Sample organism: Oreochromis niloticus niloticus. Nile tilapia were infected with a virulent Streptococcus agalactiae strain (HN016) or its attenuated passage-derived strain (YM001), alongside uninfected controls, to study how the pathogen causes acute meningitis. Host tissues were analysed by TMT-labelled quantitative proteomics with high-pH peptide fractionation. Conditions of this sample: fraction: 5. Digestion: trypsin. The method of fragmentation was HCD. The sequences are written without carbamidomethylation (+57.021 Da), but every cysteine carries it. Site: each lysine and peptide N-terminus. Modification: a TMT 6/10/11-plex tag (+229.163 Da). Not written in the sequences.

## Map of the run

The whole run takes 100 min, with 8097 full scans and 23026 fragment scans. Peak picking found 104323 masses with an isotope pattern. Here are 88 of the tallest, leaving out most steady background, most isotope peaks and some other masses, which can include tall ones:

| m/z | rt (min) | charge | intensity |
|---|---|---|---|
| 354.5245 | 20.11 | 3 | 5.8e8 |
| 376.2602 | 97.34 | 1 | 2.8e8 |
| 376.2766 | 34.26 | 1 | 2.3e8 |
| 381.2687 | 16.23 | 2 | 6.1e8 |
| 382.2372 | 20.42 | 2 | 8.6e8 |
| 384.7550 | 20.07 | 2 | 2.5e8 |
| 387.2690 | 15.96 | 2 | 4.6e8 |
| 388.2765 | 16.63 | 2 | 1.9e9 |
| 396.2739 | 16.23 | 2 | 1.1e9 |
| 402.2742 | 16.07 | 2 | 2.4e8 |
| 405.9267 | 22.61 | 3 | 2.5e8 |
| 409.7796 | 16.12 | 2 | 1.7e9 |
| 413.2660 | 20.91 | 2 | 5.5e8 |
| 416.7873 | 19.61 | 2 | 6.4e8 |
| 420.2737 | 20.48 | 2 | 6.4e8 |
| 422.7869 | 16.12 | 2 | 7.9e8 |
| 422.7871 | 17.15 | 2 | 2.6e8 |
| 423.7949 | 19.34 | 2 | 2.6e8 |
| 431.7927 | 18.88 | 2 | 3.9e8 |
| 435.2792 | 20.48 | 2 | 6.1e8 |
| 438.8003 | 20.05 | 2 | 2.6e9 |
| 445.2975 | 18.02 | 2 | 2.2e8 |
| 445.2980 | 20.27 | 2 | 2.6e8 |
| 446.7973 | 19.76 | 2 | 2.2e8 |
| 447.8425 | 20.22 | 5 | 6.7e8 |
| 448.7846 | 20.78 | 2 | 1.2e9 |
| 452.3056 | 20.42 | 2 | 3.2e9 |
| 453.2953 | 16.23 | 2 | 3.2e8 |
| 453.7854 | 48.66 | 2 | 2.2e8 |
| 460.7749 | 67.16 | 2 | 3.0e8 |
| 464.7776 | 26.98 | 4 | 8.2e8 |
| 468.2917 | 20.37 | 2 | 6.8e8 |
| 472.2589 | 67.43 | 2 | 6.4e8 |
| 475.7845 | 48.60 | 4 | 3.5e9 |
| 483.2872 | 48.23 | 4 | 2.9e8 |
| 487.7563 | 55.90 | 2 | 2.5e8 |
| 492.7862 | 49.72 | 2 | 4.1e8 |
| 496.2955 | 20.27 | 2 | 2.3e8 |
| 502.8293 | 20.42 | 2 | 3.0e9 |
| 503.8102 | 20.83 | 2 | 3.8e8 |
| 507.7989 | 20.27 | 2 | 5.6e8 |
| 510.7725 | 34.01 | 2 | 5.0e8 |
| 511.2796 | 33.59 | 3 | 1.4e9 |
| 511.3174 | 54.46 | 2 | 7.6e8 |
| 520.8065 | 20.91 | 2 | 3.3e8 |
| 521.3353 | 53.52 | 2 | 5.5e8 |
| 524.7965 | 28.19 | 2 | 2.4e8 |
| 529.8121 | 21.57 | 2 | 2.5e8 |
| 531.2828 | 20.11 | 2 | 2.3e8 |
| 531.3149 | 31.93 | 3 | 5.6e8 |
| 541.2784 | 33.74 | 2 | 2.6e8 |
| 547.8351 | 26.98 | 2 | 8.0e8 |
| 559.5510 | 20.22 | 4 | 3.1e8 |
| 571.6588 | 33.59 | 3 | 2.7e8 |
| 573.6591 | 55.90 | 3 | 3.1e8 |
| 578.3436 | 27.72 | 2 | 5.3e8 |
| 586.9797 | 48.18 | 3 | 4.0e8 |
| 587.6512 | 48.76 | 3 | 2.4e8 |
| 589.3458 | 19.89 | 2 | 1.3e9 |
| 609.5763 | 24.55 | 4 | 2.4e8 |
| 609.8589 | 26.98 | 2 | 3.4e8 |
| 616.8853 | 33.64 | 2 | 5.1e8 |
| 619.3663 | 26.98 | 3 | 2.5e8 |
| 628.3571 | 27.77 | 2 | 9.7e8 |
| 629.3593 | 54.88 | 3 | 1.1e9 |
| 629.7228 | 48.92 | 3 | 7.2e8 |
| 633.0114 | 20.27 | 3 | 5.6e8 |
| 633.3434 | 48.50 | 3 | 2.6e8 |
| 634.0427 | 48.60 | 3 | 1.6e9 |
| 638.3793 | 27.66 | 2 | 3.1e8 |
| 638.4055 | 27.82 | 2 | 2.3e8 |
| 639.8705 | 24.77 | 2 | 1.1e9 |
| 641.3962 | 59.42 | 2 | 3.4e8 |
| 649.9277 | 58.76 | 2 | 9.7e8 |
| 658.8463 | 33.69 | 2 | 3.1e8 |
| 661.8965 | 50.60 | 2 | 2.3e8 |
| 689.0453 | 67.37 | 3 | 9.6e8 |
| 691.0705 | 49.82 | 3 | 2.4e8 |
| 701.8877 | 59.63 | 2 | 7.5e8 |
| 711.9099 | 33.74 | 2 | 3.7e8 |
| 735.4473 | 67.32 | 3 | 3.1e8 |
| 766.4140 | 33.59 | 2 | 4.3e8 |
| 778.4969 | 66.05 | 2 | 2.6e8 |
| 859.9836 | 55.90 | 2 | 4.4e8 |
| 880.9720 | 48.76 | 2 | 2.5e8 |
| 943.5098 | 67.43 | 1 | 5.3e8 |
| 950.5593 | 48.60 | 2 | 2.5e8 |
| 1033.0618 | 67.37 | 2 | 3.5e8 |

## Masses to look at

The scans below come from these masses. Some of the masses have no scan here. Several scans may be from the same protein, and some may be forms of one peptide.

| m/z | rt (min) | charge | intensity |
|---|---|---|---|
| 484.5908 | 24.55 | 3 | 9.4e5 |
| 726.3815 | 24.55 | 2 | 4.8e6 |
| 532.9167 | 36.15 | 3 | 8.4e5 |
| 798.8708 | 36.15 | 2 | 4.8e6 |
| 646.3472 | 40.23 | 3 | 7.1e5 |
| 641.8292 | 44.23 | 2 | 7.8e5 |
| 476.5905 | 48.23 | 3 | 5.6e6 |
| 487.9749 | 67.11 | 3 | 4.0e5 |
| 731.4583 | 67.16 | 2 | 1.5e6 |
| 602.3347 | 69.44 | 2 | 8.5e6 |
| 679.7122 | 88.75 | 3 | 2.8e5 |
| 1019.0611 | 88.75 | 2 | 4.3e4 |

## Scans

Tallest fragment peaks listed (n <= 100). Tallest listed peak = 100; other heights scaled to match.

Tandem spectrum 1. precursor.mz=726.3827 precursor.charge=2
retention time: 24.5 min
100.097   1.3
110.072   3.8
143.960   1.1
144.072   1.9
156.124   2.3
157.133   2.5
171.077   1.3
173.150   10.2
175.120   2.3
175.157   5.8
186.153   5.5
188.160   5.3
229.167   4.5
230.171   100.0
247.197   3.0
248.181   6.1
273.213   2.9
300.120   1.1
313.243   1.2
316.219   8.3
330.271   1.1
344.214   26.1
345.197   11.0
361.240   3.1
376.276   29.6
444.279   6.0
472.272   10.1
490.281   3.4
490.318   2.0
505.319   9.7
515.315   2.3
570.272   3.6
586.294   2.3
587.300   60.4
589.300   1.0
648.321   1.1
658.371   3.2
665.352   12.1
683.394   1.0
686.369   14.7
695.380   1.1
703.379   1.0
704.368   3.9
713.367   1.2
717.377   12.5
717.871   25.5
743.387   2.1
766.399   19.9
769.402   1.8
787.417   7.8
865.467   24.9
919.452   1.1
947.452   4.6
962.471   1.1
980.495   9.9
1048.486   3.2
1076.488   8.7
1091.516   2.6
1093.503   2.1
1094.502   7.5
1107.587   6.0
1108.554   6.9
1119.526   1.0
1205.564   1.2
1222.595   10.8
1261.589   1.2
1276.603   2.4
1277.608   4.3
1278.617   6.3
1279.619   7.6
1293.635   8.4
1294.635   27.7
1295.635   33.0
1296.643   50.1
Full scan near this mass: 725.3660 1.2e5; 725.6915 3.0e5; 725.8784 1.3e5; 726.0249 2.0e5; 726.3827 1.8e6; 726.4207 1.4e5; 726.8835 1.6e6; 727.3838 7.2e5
Matches:
* NQDVTCEK (confidence 99%)
Protein: G protein-coupled receptor 84 (GPR84, I3KZC7)
Peak identities:
tag ion 230.171
a1 316.219
b1 344.214
y1 376.276
a2 444.279
b2 472.272
y2 505.319
b3-17 570.272
b3 587.300
y3-17 648.321
a4 658.371
y3 665.352
b4 686.369
p-18^2 717.377
p-17^2 717.871
y4 766.399
b5-18 769.402
b5 787.417
y5 865.467
a6 919.452
b6 947.452
y6 980.495
b7 1076.488
y7 1108.554

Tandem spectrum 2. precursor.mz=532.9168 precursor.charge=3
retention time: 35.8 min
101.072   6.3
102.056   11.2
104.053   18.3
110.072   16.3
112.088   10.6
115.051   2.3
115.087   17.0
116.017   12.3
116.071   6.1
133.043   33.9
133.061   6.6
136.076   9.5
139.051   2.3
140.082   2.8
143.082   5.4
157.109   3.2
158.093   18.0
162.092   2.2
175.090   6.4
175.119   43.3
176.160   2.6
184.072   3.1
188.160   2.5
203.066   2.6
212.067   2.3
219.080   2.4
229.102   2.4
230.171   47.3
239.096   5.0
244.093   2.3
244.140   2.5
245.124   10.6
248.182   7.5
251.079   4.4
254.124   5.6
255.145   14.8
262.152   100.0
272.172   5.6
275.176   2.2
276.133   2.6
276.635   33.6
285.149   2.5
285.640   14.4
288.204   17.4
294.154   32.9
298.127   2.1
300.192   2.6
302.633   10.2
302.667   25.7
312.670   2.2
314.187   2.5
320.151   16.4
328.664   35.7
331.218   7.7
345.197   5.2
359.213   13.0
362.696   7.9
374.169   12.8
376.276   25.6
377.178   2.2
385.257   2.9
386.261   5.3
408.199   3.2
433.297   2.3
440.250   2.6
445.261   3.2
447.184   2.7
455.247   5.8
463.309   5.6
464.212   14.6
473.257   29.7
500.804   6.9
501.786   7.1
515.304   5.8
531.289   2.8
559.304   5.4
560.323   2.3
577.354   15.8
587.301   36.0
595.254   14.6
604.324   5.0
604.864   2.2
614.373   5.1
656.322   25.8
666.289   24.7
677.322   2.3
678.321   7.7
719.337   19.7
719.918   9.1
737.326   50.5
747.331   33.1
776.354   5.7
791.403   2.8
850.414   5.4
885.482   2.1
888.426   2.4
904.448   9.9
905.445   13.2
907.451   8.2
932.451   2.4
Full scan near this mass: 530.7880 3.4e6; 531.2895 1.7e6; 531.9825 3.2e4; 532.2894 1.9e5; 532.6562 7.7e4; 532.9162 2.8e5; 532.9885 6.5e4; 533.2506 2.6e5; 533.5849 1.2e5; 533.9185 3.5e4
Matches:
* ENNCIAAMSDSR (confidence 99%)
Protein: Glutathione hydrolase (ggt5b, I3K8I4)
Peak identities:
imm E 102.056
imm M 104.053
imm R-17 112.088
imm C(cam) 133.043
y1-18 157.109
y1-17 158.093
y1 175.119
tag ion 230.171
y2-18 244.140
y2-17 245.124
y2 262.152
y5^2 298.127
a1 331.218
b1 359.213
y3 377.178
a2 445.261
y4-17 447.184
b2-18 455.247
y4 464.212
b2 473.257
a3 559.304
b3 587.301
y5 595.254
y6 666.289
a4 719.337
y7 737.326
b4 747.331
y8 850.414

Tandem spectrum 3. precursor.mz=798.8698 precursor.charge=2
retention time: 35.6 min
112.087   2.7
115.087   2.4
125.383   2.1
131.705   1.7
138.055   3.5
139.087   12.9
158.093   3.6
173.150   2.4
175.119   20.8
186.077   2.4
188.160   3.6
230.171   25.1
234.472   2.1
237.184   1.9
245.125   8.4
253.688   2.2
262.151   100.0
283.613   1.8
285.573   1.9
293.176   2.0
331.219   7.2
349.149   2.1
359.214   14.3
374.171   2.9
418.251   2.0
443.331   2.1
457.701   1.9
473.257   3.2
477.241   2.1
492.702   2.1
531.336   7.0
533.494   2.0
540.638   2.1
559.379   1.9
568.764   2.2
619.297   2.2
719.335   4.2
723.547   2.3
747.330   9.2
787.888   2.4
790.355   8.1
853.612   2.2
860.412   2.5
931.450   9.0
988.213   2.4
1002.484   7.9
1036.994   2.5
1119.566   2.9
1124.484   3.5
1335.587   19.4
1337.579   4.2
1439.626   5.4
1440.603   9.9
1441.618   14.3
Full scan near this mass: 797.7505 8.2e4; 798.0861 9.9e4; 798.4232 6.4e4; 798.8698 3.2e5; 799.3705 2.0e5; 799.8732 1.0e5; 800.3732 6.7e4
Same neutral mass as scan 2, at another charge and at about the same time. The peaks in common include that scan's b1, b2, b4, y1 and y2.
Matches:
* ENNCIAAMSDSR (confidence 99%)
Protein: Glutathione hydrolase (ggt5b, I3K8I4)
Peak identities:
imm R-17 112.087
y1-17 158.093
y1 175.119
tag ion 230.171
y2-17 245.125
y2 262.151
a1 331.219
b1 359.214
b2 473.257
a4 719.335
b4 747.330
p-17^2 790.355
b5 860.412
b6 931.450
b7 1002.484
y10 1124.484
b10 1335.587

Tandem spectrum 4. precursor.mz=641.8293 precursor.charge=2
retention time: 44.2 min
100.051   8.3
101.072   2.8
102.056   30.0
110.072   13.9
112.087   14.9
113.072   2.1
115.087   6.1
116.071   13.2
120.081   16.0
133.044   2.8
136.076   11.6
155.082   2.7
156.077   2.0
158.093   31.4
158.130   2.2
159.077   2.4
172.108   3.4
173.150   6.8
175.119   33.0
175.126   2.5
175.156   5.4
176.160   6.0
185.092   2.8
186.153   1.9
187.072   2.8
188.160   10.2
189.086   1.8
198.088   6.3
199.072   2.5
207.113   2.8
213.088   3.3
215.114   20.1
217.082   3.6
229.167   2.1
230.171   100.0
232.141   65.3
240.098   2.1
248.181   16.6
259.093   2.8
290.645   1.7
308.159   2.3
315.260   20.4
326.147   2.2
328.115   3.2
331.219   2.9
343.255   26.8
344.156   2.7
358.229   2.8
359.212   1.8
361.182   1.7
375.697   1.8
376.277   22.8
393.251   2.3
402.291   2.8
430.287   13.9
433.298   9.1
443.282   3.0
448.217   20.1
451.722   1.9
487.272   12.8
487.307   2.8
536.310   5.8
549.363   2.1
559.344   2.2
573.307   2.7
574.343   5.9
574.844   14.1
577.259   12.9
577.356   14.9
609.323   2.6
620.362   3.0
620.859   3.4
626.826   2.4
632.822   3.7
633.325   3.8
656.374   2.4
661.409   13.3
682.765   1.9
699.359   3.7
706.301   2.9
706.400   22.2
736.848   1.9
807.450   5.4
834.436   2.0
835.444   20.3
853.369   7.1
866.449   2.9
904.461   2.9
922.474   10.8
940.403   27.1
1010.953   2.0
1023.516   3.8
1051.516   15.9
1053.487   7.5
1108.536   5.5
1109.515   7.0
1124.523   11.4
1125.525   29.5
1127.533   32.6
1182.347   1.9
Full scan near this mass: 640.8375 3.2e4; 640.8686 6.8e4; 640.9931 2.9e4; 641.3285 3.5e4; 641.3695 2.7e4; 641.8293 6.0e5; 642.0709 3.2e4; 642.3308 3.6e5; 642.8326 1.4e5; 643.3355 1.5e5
Matches:
* LSFEESEGR (confidence 99%)
Protein: Large ribosomal subunit protein mL40 (MRPL40, I3KAF2)
Peak identities:
imm E 102.056
imm R-17 112.087
imm F 120.081
y1-17 158.093
int(EG-28) 159.077
y1 175.119
int(EG) 187.072
int(ES-28) 189.086
int(ES-18) 199.072
y2-17 215.114
int(ES) 217.082
tag ion 230.171
y2 232.141
int(EE) 259.093
a1 315.260
b1 343.255
y3-17 344.156
y3 361.182
a2 402.291
b2 430.287
y4 448.217
a3 549.363
b3-18 559.344
y5 577.259
b3 577.356
p-18^2 632.822
p-18^2 isotope 633.325
y6 706.301
b4 706.400
a5 807.450
b5 835.444
y7 853.369
b6-18 904.461
b6 922.474
y8 940.403
a7 1023.516
b7 1051.516
b8 1108.536

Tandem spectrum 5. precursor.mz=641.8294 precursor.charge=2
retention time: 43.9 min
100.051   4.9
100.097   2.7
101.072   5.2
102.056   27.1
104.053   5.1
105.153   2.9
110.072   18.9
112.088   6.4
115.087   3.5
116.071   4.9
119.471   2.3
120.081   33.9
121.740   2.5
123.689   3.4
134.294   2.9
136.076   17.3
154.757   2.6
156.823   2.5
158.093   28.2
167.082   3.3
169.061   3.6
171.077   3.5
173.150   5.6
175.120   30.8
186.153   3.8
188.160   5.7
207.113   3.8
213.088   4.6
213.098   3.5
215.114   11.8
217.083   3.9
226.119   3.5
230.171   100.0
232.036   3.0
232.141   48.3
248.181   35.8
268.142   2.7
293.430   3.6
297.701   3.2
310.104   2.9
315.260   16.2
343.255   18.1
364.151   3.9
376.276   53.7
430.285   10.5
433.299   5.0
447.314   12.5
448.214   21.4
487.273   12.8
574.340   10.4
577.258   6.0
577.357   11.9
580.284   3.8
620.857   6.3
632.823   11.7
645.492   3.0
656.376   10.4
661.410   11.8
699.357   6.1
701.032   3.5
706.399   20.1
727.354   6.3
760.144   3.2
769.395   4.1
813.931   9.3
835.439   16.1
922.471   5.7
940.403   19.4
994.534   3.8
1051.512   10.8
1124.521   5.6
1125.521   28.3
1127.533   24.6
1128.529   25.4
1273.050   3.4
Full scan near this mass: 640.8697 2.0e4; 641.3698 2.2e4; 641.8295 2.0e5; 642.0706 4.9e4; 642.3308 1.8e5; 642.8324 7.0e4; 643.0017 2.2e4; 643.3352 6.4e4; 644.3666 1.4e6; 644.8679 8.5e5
Same precursor as scan 4 and at about the same time. Recurring here: that scan's b5, b6, b7, y1, y2, y4, y5 and y8.
Matches:
* LSFEESEGR (confidence 99%)
Protein: Large ribosomal subunit protein mL40 (MRPL40, I3KAF2)
Peak identities:
imm E 102.056
imm R-17 112.088
imm F 120.081
y1-17 158.093
y1 175.120
y2-17 215.114
tag ion 230.171
y2 232.141
a1 315.260
b1 343.255
int(SFE) 364.151
b2 430.285
y4 448.214
y5 577.258
b3 577.357
p-18^2 632.823
b4 706.399
b5 835.439
b6 922.471
y8 940.403
b7 1051.512

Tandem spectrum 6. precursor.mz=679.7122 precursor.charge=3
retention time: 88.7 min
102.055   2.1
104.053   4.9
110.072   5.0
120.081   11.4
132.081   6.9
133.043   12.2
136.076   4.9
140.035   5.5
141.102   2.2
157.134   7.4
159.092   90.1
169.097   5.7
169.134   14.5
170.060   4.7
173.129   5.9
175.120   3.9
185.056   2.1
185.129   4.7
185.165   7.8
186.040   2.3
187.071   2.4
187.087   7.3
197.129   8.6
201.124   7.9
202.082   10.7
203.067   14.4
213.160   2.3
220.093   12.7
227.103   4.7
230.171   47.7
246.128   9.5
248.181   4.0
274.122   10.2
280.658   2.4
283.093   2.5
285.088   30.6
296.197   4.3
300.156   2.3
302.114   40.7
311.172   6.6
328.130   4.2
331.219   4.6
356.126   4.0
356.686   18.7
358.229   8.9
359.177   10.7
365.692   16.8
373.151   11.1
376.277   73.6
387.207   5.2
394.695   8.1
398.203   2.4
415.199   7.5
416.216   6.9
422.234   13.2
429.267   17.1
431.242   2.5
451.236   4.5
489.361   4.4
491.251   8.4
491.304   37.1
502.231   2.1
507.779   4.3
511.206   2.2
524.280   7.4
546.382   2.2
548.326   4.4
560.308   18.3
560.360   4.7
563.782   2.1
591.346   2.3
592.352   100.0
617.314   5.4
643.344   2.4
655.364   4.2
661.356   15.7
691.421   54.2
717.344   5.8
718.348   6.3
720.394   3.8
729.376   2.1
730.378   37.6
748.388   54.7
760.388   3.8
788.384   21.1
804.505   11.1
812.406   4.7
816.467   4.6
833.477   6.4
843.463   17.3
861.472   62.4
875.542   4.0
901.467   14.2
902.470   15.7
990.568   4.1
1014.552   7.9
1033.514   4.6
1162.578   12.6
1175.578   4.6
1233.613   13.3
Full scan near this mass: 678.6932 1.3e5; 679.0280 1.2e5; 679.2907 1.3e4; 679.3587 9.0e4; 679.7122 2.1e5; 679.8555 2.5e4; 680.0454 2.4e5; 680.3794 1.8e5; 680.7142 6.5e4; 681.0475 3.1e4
Matches:
* QAMTSIWDALVTDK (confidence 99%)
Protein: Ecm29 proteasome adaptor and scaffold (ECPAS, A0A669EA03)
Peak identities:
imm M 104.053
int(AL-28) 157.134
imm W 159.092
int(SI-28) 173.129
int(AL) 185.129
int(LV-28) 185.165
int(DA) 187.071
int(SI) 201.124
int(LV) 213.160
tag ion 230.171
int(DAL) 300.156
int(WD) 302.114
b1 358.229
int(WDA) 373.151
y1 376.277
int(SIW) 387.207
int(IWD) 415.199
b2 429.267
y2 491.304
int(SIWD) 502.231
b3 560.308
y3 592.352
b4-18 643.344
b4 661.356
y4 691.421
a5 720.394
b5-18 730.378
b5 748.388
y5 804.505
a6 833.477
b6-18 843.463
b6 861.472
y6 875.542
y7 990.568
b8 1162.578
b9 1233.613

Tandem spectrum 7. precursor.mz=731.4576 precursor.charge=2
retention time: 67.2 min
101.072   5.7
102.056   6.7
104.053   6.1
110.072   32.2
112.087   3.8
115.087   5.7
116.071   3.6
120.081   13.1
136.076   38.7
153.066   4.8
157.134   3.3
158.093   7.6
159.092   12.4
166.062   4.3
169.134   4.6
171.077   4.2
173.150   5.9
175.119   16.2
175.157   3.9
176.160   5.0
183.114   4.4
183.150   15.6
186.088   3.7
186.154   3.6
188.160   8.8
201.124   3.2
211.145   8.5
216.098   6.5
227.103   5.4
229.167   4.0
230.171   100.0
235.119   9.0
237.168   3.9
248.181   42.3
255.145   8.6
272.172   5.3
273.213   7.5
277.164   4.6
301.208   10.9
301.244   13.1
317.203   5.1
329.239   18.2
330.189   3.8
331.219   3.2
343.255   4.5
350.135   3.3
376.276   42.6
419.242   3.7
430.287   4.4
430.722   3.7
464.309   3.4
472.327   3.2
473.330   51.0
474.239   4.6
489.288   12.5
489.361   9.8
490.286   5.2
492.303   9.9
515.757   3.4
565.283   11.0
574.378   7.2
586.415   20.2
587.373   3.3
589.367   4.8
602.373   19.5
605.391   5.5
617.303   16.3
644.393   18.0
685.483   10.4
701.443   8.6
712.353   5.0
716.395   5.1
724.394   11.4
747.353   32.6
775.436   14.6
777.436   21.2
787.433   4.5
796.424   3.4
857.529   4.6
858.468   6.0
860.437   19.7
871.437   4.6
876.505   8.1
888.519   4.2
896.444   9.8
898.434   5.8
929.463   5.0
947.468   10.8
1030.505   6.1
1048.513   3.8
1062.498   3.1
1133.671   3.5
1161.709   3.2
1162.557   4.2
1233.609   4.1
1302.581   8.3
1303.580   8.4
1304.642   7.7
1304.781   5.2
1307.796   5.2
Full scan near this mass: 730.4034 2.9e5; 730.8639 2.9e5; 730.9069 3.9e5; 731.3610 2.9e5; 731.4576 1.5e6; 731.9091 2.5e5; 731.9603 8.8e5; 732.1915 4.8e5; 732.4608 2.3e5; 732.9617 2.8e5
Matches:
* VYLGDVPLK (confidence 99%)
Protein: Ecm29 proteasome adaptor and scaffold (ECPAS, A0A669EA03)
Peak identities:
imm Y 136.076
tag ion 230.171
a1 301.244
b1 329.239
y1 376.276
a2 464.309
y2 489.361
b2 492.303
y3 586.415
b3-18 587.373
b3 605.391
b4-18 644.393
y4 685.483
b5 777.436
y6 857.529
b6 876.505
y8 1133.671

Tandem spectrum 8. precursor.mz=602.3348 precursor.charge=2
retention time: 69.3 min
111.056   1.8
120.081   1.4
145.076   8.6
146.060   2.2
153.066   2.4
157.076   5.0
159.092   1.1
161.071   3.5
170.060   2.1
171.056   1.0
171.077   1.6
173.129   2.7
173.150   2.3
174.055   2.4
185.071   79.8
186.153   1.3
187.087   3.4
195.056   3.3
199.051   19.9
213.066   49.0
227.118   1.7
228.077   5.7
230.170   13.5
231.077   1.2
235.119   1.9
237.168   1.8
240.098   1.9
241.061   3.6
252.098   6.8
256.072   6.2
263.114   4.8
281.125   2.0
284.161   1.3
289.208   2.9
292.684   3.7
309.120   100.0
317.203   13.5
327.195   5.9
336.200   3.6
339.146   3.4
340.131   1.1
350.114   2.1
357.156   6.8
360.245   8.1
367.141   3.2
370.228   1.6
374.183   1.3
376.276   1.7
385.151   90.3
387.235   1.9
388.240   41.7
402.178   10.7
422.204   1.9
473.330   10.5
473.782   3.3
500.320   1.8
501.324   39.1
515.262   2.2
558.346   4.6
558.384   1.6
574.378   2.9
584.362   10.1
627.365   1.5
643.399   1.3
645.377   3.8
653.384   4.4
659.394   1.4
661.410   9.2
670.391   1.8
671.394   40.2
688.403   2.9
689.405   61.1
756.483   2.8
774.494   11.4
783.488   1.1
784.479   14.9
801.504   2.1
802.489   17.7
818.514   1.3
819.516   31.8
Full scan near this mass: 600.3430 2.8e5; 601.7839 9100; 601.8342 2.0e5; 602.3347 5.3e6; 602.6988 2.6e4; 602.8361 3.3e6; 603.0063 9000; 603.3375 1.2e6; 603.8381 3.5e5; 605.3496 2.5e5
Matches: no confident match

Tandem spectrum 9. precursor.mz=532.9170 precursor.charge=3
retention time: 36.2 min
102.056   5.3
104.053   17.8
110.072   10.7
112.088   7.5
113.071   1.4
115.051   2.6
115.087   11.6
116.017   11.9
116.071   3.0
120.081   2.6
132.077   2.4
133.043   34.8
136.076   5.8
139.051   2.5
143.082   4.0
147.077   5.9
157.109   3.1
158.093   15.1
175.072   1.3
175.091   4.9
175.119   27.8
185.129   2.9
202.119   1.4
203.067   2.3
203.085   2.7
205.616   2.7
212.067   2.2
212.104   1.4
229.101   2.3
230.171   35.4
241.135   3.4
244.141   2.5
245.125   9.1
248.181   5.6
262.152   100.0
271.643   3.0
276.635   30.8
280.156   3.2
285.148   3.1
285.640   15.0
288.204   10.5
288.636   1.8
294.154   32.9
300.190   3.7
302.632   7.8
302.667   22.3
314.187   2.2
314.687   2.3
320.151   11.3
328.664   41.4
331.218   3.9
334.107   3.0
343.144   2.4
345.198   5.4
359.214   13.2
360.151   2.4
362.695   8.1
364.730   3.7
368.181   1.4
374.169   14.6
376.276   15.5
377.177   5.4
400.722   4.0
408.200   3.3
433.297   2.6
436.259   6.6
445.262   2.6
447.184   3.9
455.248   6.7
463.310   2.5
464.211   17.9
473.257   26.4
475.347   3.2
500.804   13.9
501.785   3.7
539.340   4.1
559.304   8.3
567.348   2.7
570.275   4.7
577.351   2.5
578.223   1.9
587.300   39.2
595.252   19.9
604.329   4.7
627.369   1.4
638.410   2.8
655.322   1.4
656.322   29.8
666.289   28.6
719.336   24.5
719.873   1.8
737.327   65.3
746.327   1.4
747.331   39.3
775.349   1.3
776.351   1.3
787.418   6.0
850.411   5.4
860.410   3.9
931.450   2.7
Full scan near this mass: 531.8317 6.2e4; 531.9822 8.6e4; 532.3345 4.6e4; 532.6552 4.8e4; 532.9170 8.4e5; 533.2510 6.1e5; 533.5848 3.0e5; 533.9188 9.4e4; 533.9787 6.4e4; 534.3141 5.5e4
Same precursor as scan 2 and at about the same time. Recurring here: that scan's y1, y2, y3, y4, y5, y6, y7 and y8.
Matches:
* ENNCIAAMSDSR (confidence 99%)
Protein: Glutathione hydrolase (ggt5b, I3K8I4)
Peak identities:
imm E 102.056
imm M 104.053
imm R-17 112.088
int(AA-28) 115.087
imm C(cam) 133.043
int(AA) 143.082
y1-18 157.109
y1-17 158.093
int(SD-28) 175.072
int(AM-28) 175.091
y1 175.119
int(IA) 185.129
int(SD) 203.067
int(AM) 203.085
tag ion 230.171
y2-18 244.141
y2-17 245.125
y2 262.152
a1 331.218
int(MSD) 334.107
b1 359.214
y3-17 360.151
y3 377.177
a2 445.262
y4-17 447.184
b2-18 455.248
y4 464.211
b2 473.257
a3 559.304
b3-17 570.275
y5-17 578.223
b3 587.300
y5 595.252
y6 666.289
a4 719.336
y7 737.327
b4 747.331
y8 850.411
b5 860.410
b6 931.450

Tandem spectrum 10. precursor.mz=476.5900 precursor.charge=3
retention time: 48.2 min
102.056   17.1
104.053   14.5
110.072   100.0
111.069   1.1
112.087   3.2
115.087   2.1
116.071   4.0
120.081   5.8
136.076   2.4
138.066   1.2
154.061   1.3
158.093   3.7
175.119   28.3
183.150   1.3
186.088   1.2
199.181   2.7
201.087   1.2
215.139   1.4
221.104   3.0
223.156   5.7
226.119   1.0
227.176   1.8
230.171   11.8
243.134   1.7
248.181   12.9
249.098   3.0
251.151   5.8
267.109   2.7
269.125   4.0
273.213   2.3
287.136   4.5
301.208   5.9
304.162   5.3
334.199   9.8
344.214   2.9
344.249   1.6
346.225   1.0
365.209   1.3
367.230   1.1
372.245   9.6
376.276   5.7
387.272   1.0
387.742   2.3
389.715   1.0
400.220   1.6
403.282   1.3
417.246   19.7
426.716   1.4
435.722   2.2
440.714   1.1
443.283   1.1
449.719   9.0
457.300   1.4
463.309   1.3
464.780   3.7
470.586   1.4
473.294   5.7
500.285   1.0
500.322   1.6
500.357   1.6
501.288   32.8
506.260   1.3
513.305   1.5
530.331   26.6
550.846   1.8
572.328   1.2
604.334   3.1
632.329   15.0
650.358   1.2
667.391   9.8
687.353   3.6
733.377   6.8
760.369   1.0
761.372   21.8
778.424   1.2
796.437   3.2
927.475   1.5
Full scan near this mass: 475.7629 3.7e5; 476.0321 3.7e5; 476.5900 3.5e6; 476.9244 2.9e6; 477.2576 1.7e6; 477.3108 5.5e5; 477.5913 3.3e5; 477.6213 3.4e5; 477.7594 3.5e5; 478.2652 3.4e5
Matches:
* AAEMEHLIER (confidence 99%)
Protein: RING-type E3 ubiquitin transferase (SYVN1, A0A669EX50)
Peak identities:
imm E 102.056
imm M 104.053
imm H 110.072
imm R-17 112.087
y1-17 158.093
y1 175.119
int(LI-28) 199.181
int(AE) 201.087
int(IE-28) 215.139
int(HL-28) 223.156
int(LI) 227.176
tag ion 230.171
int(IE) 243.134
int(EH-18) 249.098
int(HL) 251.151
int(EH) 267.109
a1 273.213
y2-17 287.136
b1 301.208
y2 304.162
y5^2 334.199
a2 344.249
b2 372.245
y6-18^2 389.715
y3-17 400.220
y3 417.246
b6-18^2 440.714
b6^2 449.719
p-18^3 470.586
a3 473.294
b3 501.288
b7^2 506.260
y4-17 513.305
y4 530.331
a4 604.334
b4 632.329
y5-17 650.358
y5 667.391
a5 733.377
b5 761.372
y6-18 778.424
y6 796.437
y7 927.475

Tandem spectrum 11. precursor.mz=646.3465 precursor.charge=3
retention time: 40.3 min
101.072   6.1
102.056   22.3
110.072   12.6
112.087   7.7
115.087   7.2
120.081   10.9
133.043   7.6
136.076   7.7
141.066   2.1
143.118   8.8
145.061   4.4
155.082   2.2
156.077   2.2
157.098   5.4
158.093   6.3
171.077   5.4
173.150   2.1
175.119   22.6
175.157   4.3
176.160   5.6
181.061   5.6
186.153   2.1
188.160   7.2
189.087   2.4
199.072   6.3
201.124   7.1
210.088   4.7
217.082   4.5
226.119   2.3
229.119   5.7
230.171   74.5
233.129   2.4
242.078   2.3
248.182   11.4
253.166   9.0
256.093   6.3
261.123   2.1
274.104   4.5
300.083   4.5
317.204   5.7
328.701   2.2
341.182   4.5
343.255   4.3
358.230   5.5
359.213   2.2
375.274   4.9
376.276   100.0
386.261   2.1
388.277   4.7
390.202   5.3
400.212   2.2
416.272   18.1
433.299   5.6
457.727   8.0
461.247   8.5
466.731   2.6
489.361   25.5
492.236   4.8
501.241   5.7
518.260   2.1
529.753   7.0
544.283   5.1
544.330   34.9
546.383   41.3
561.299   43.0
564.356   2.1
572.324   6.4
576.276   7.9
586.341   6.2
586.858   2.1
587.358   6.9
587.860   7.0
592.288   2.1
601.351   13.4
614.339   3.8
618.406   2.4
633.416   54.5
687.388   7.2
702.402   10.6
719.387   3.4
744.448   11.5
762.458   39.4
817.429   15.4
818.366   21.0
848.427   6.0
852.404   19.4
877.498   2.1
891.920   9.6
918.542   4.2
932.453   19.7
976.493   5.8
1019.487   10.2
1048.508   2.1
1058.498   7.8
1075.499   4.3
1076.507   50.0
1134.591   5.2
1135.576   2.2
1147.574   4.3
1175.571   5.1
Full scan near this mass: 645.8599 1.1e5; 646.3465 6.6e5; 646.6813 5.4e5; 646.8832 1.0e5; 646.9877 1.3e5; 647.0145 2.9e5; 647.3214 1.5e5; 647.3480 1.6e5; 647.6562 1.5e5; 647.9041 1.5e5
Matches:
* SVQGTDDSGVESGIK (confidence 99%)
Protein: G protein-coupled receptor 84 (GPR84, I3KZC7)
Peak identities:
imm Q 101.072
imm E 102.056
int(SG) 145.061
int(GV) 157.098
int(TD-28) 189.087
int(TD-18) 199.072
int(VE-28) 201.124
int(TD) 217.082
int(VE) 229.119
tag ion 230.171
int(GTD-18) 256.093
int(GTD) 274.104
b1 317.204
y1 376.276
a2 388.277
b2 416.272
y2 489.361
b3 544.330
y3 546.383
b4 601.351
y4 633.416
b5 702.402
y5-18 744.448
y5 762.458
b6 817.429
y7 918.542
b7 932.453
b8 1019.487
a9 1048.508
b9-18 1058.498
b9 1076.507
b10 1175.571

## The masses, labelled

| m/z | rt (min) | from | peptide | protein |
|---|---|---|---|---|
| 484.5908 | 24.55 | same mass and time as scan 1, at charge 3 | NQDVTCEK | GPR84 |
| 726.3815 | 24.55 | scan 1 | NQDVTCEK | GPR84 |
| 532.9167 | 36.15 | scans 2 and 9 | ENNCIAAMSDSR | ggt5b |
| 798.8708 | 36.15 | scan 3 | ENNCIAAMSDSR | ggt5b |
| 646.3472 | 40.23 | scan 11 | SVQGTDDSGVESGIK | GPR84 |
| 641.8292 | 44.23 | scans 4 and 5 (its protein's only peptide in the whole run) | LSFEESEGR | MRPL40 (rests on one peptide) |
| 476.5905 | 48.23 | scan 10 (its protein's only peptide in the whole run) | AAEMEHLIER | SYVN1 (rests on one peptide) |
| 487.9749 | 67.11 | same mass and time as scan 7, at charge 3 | VYLGDVPLK | ECPAS |
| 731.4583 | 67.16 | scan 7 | VYLGDVPLK | ECPAS |
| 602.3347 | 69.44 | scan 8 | unknown | - |
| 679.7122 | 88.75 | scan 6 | QAMTSIWDALVTDK | ECPAS |
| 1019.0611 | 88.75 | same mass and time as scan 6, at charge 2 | QAMTSIWDALVTDK | ECPAS |

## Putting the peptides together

- Scans 1 and 11: 2 peptides of G protein-coupled receptor 84 (GPR84, I3KZC7). These scans cover residues 232-246 and 265-272 of its 407 residues.
- Scans 6 and 7: 2 peptides of Ecm29 proteasome adaptor and scaffold (ECPAS, A0A669EA03). These scans cover residues 302-310 and 1136-1149 of its 1871 residues.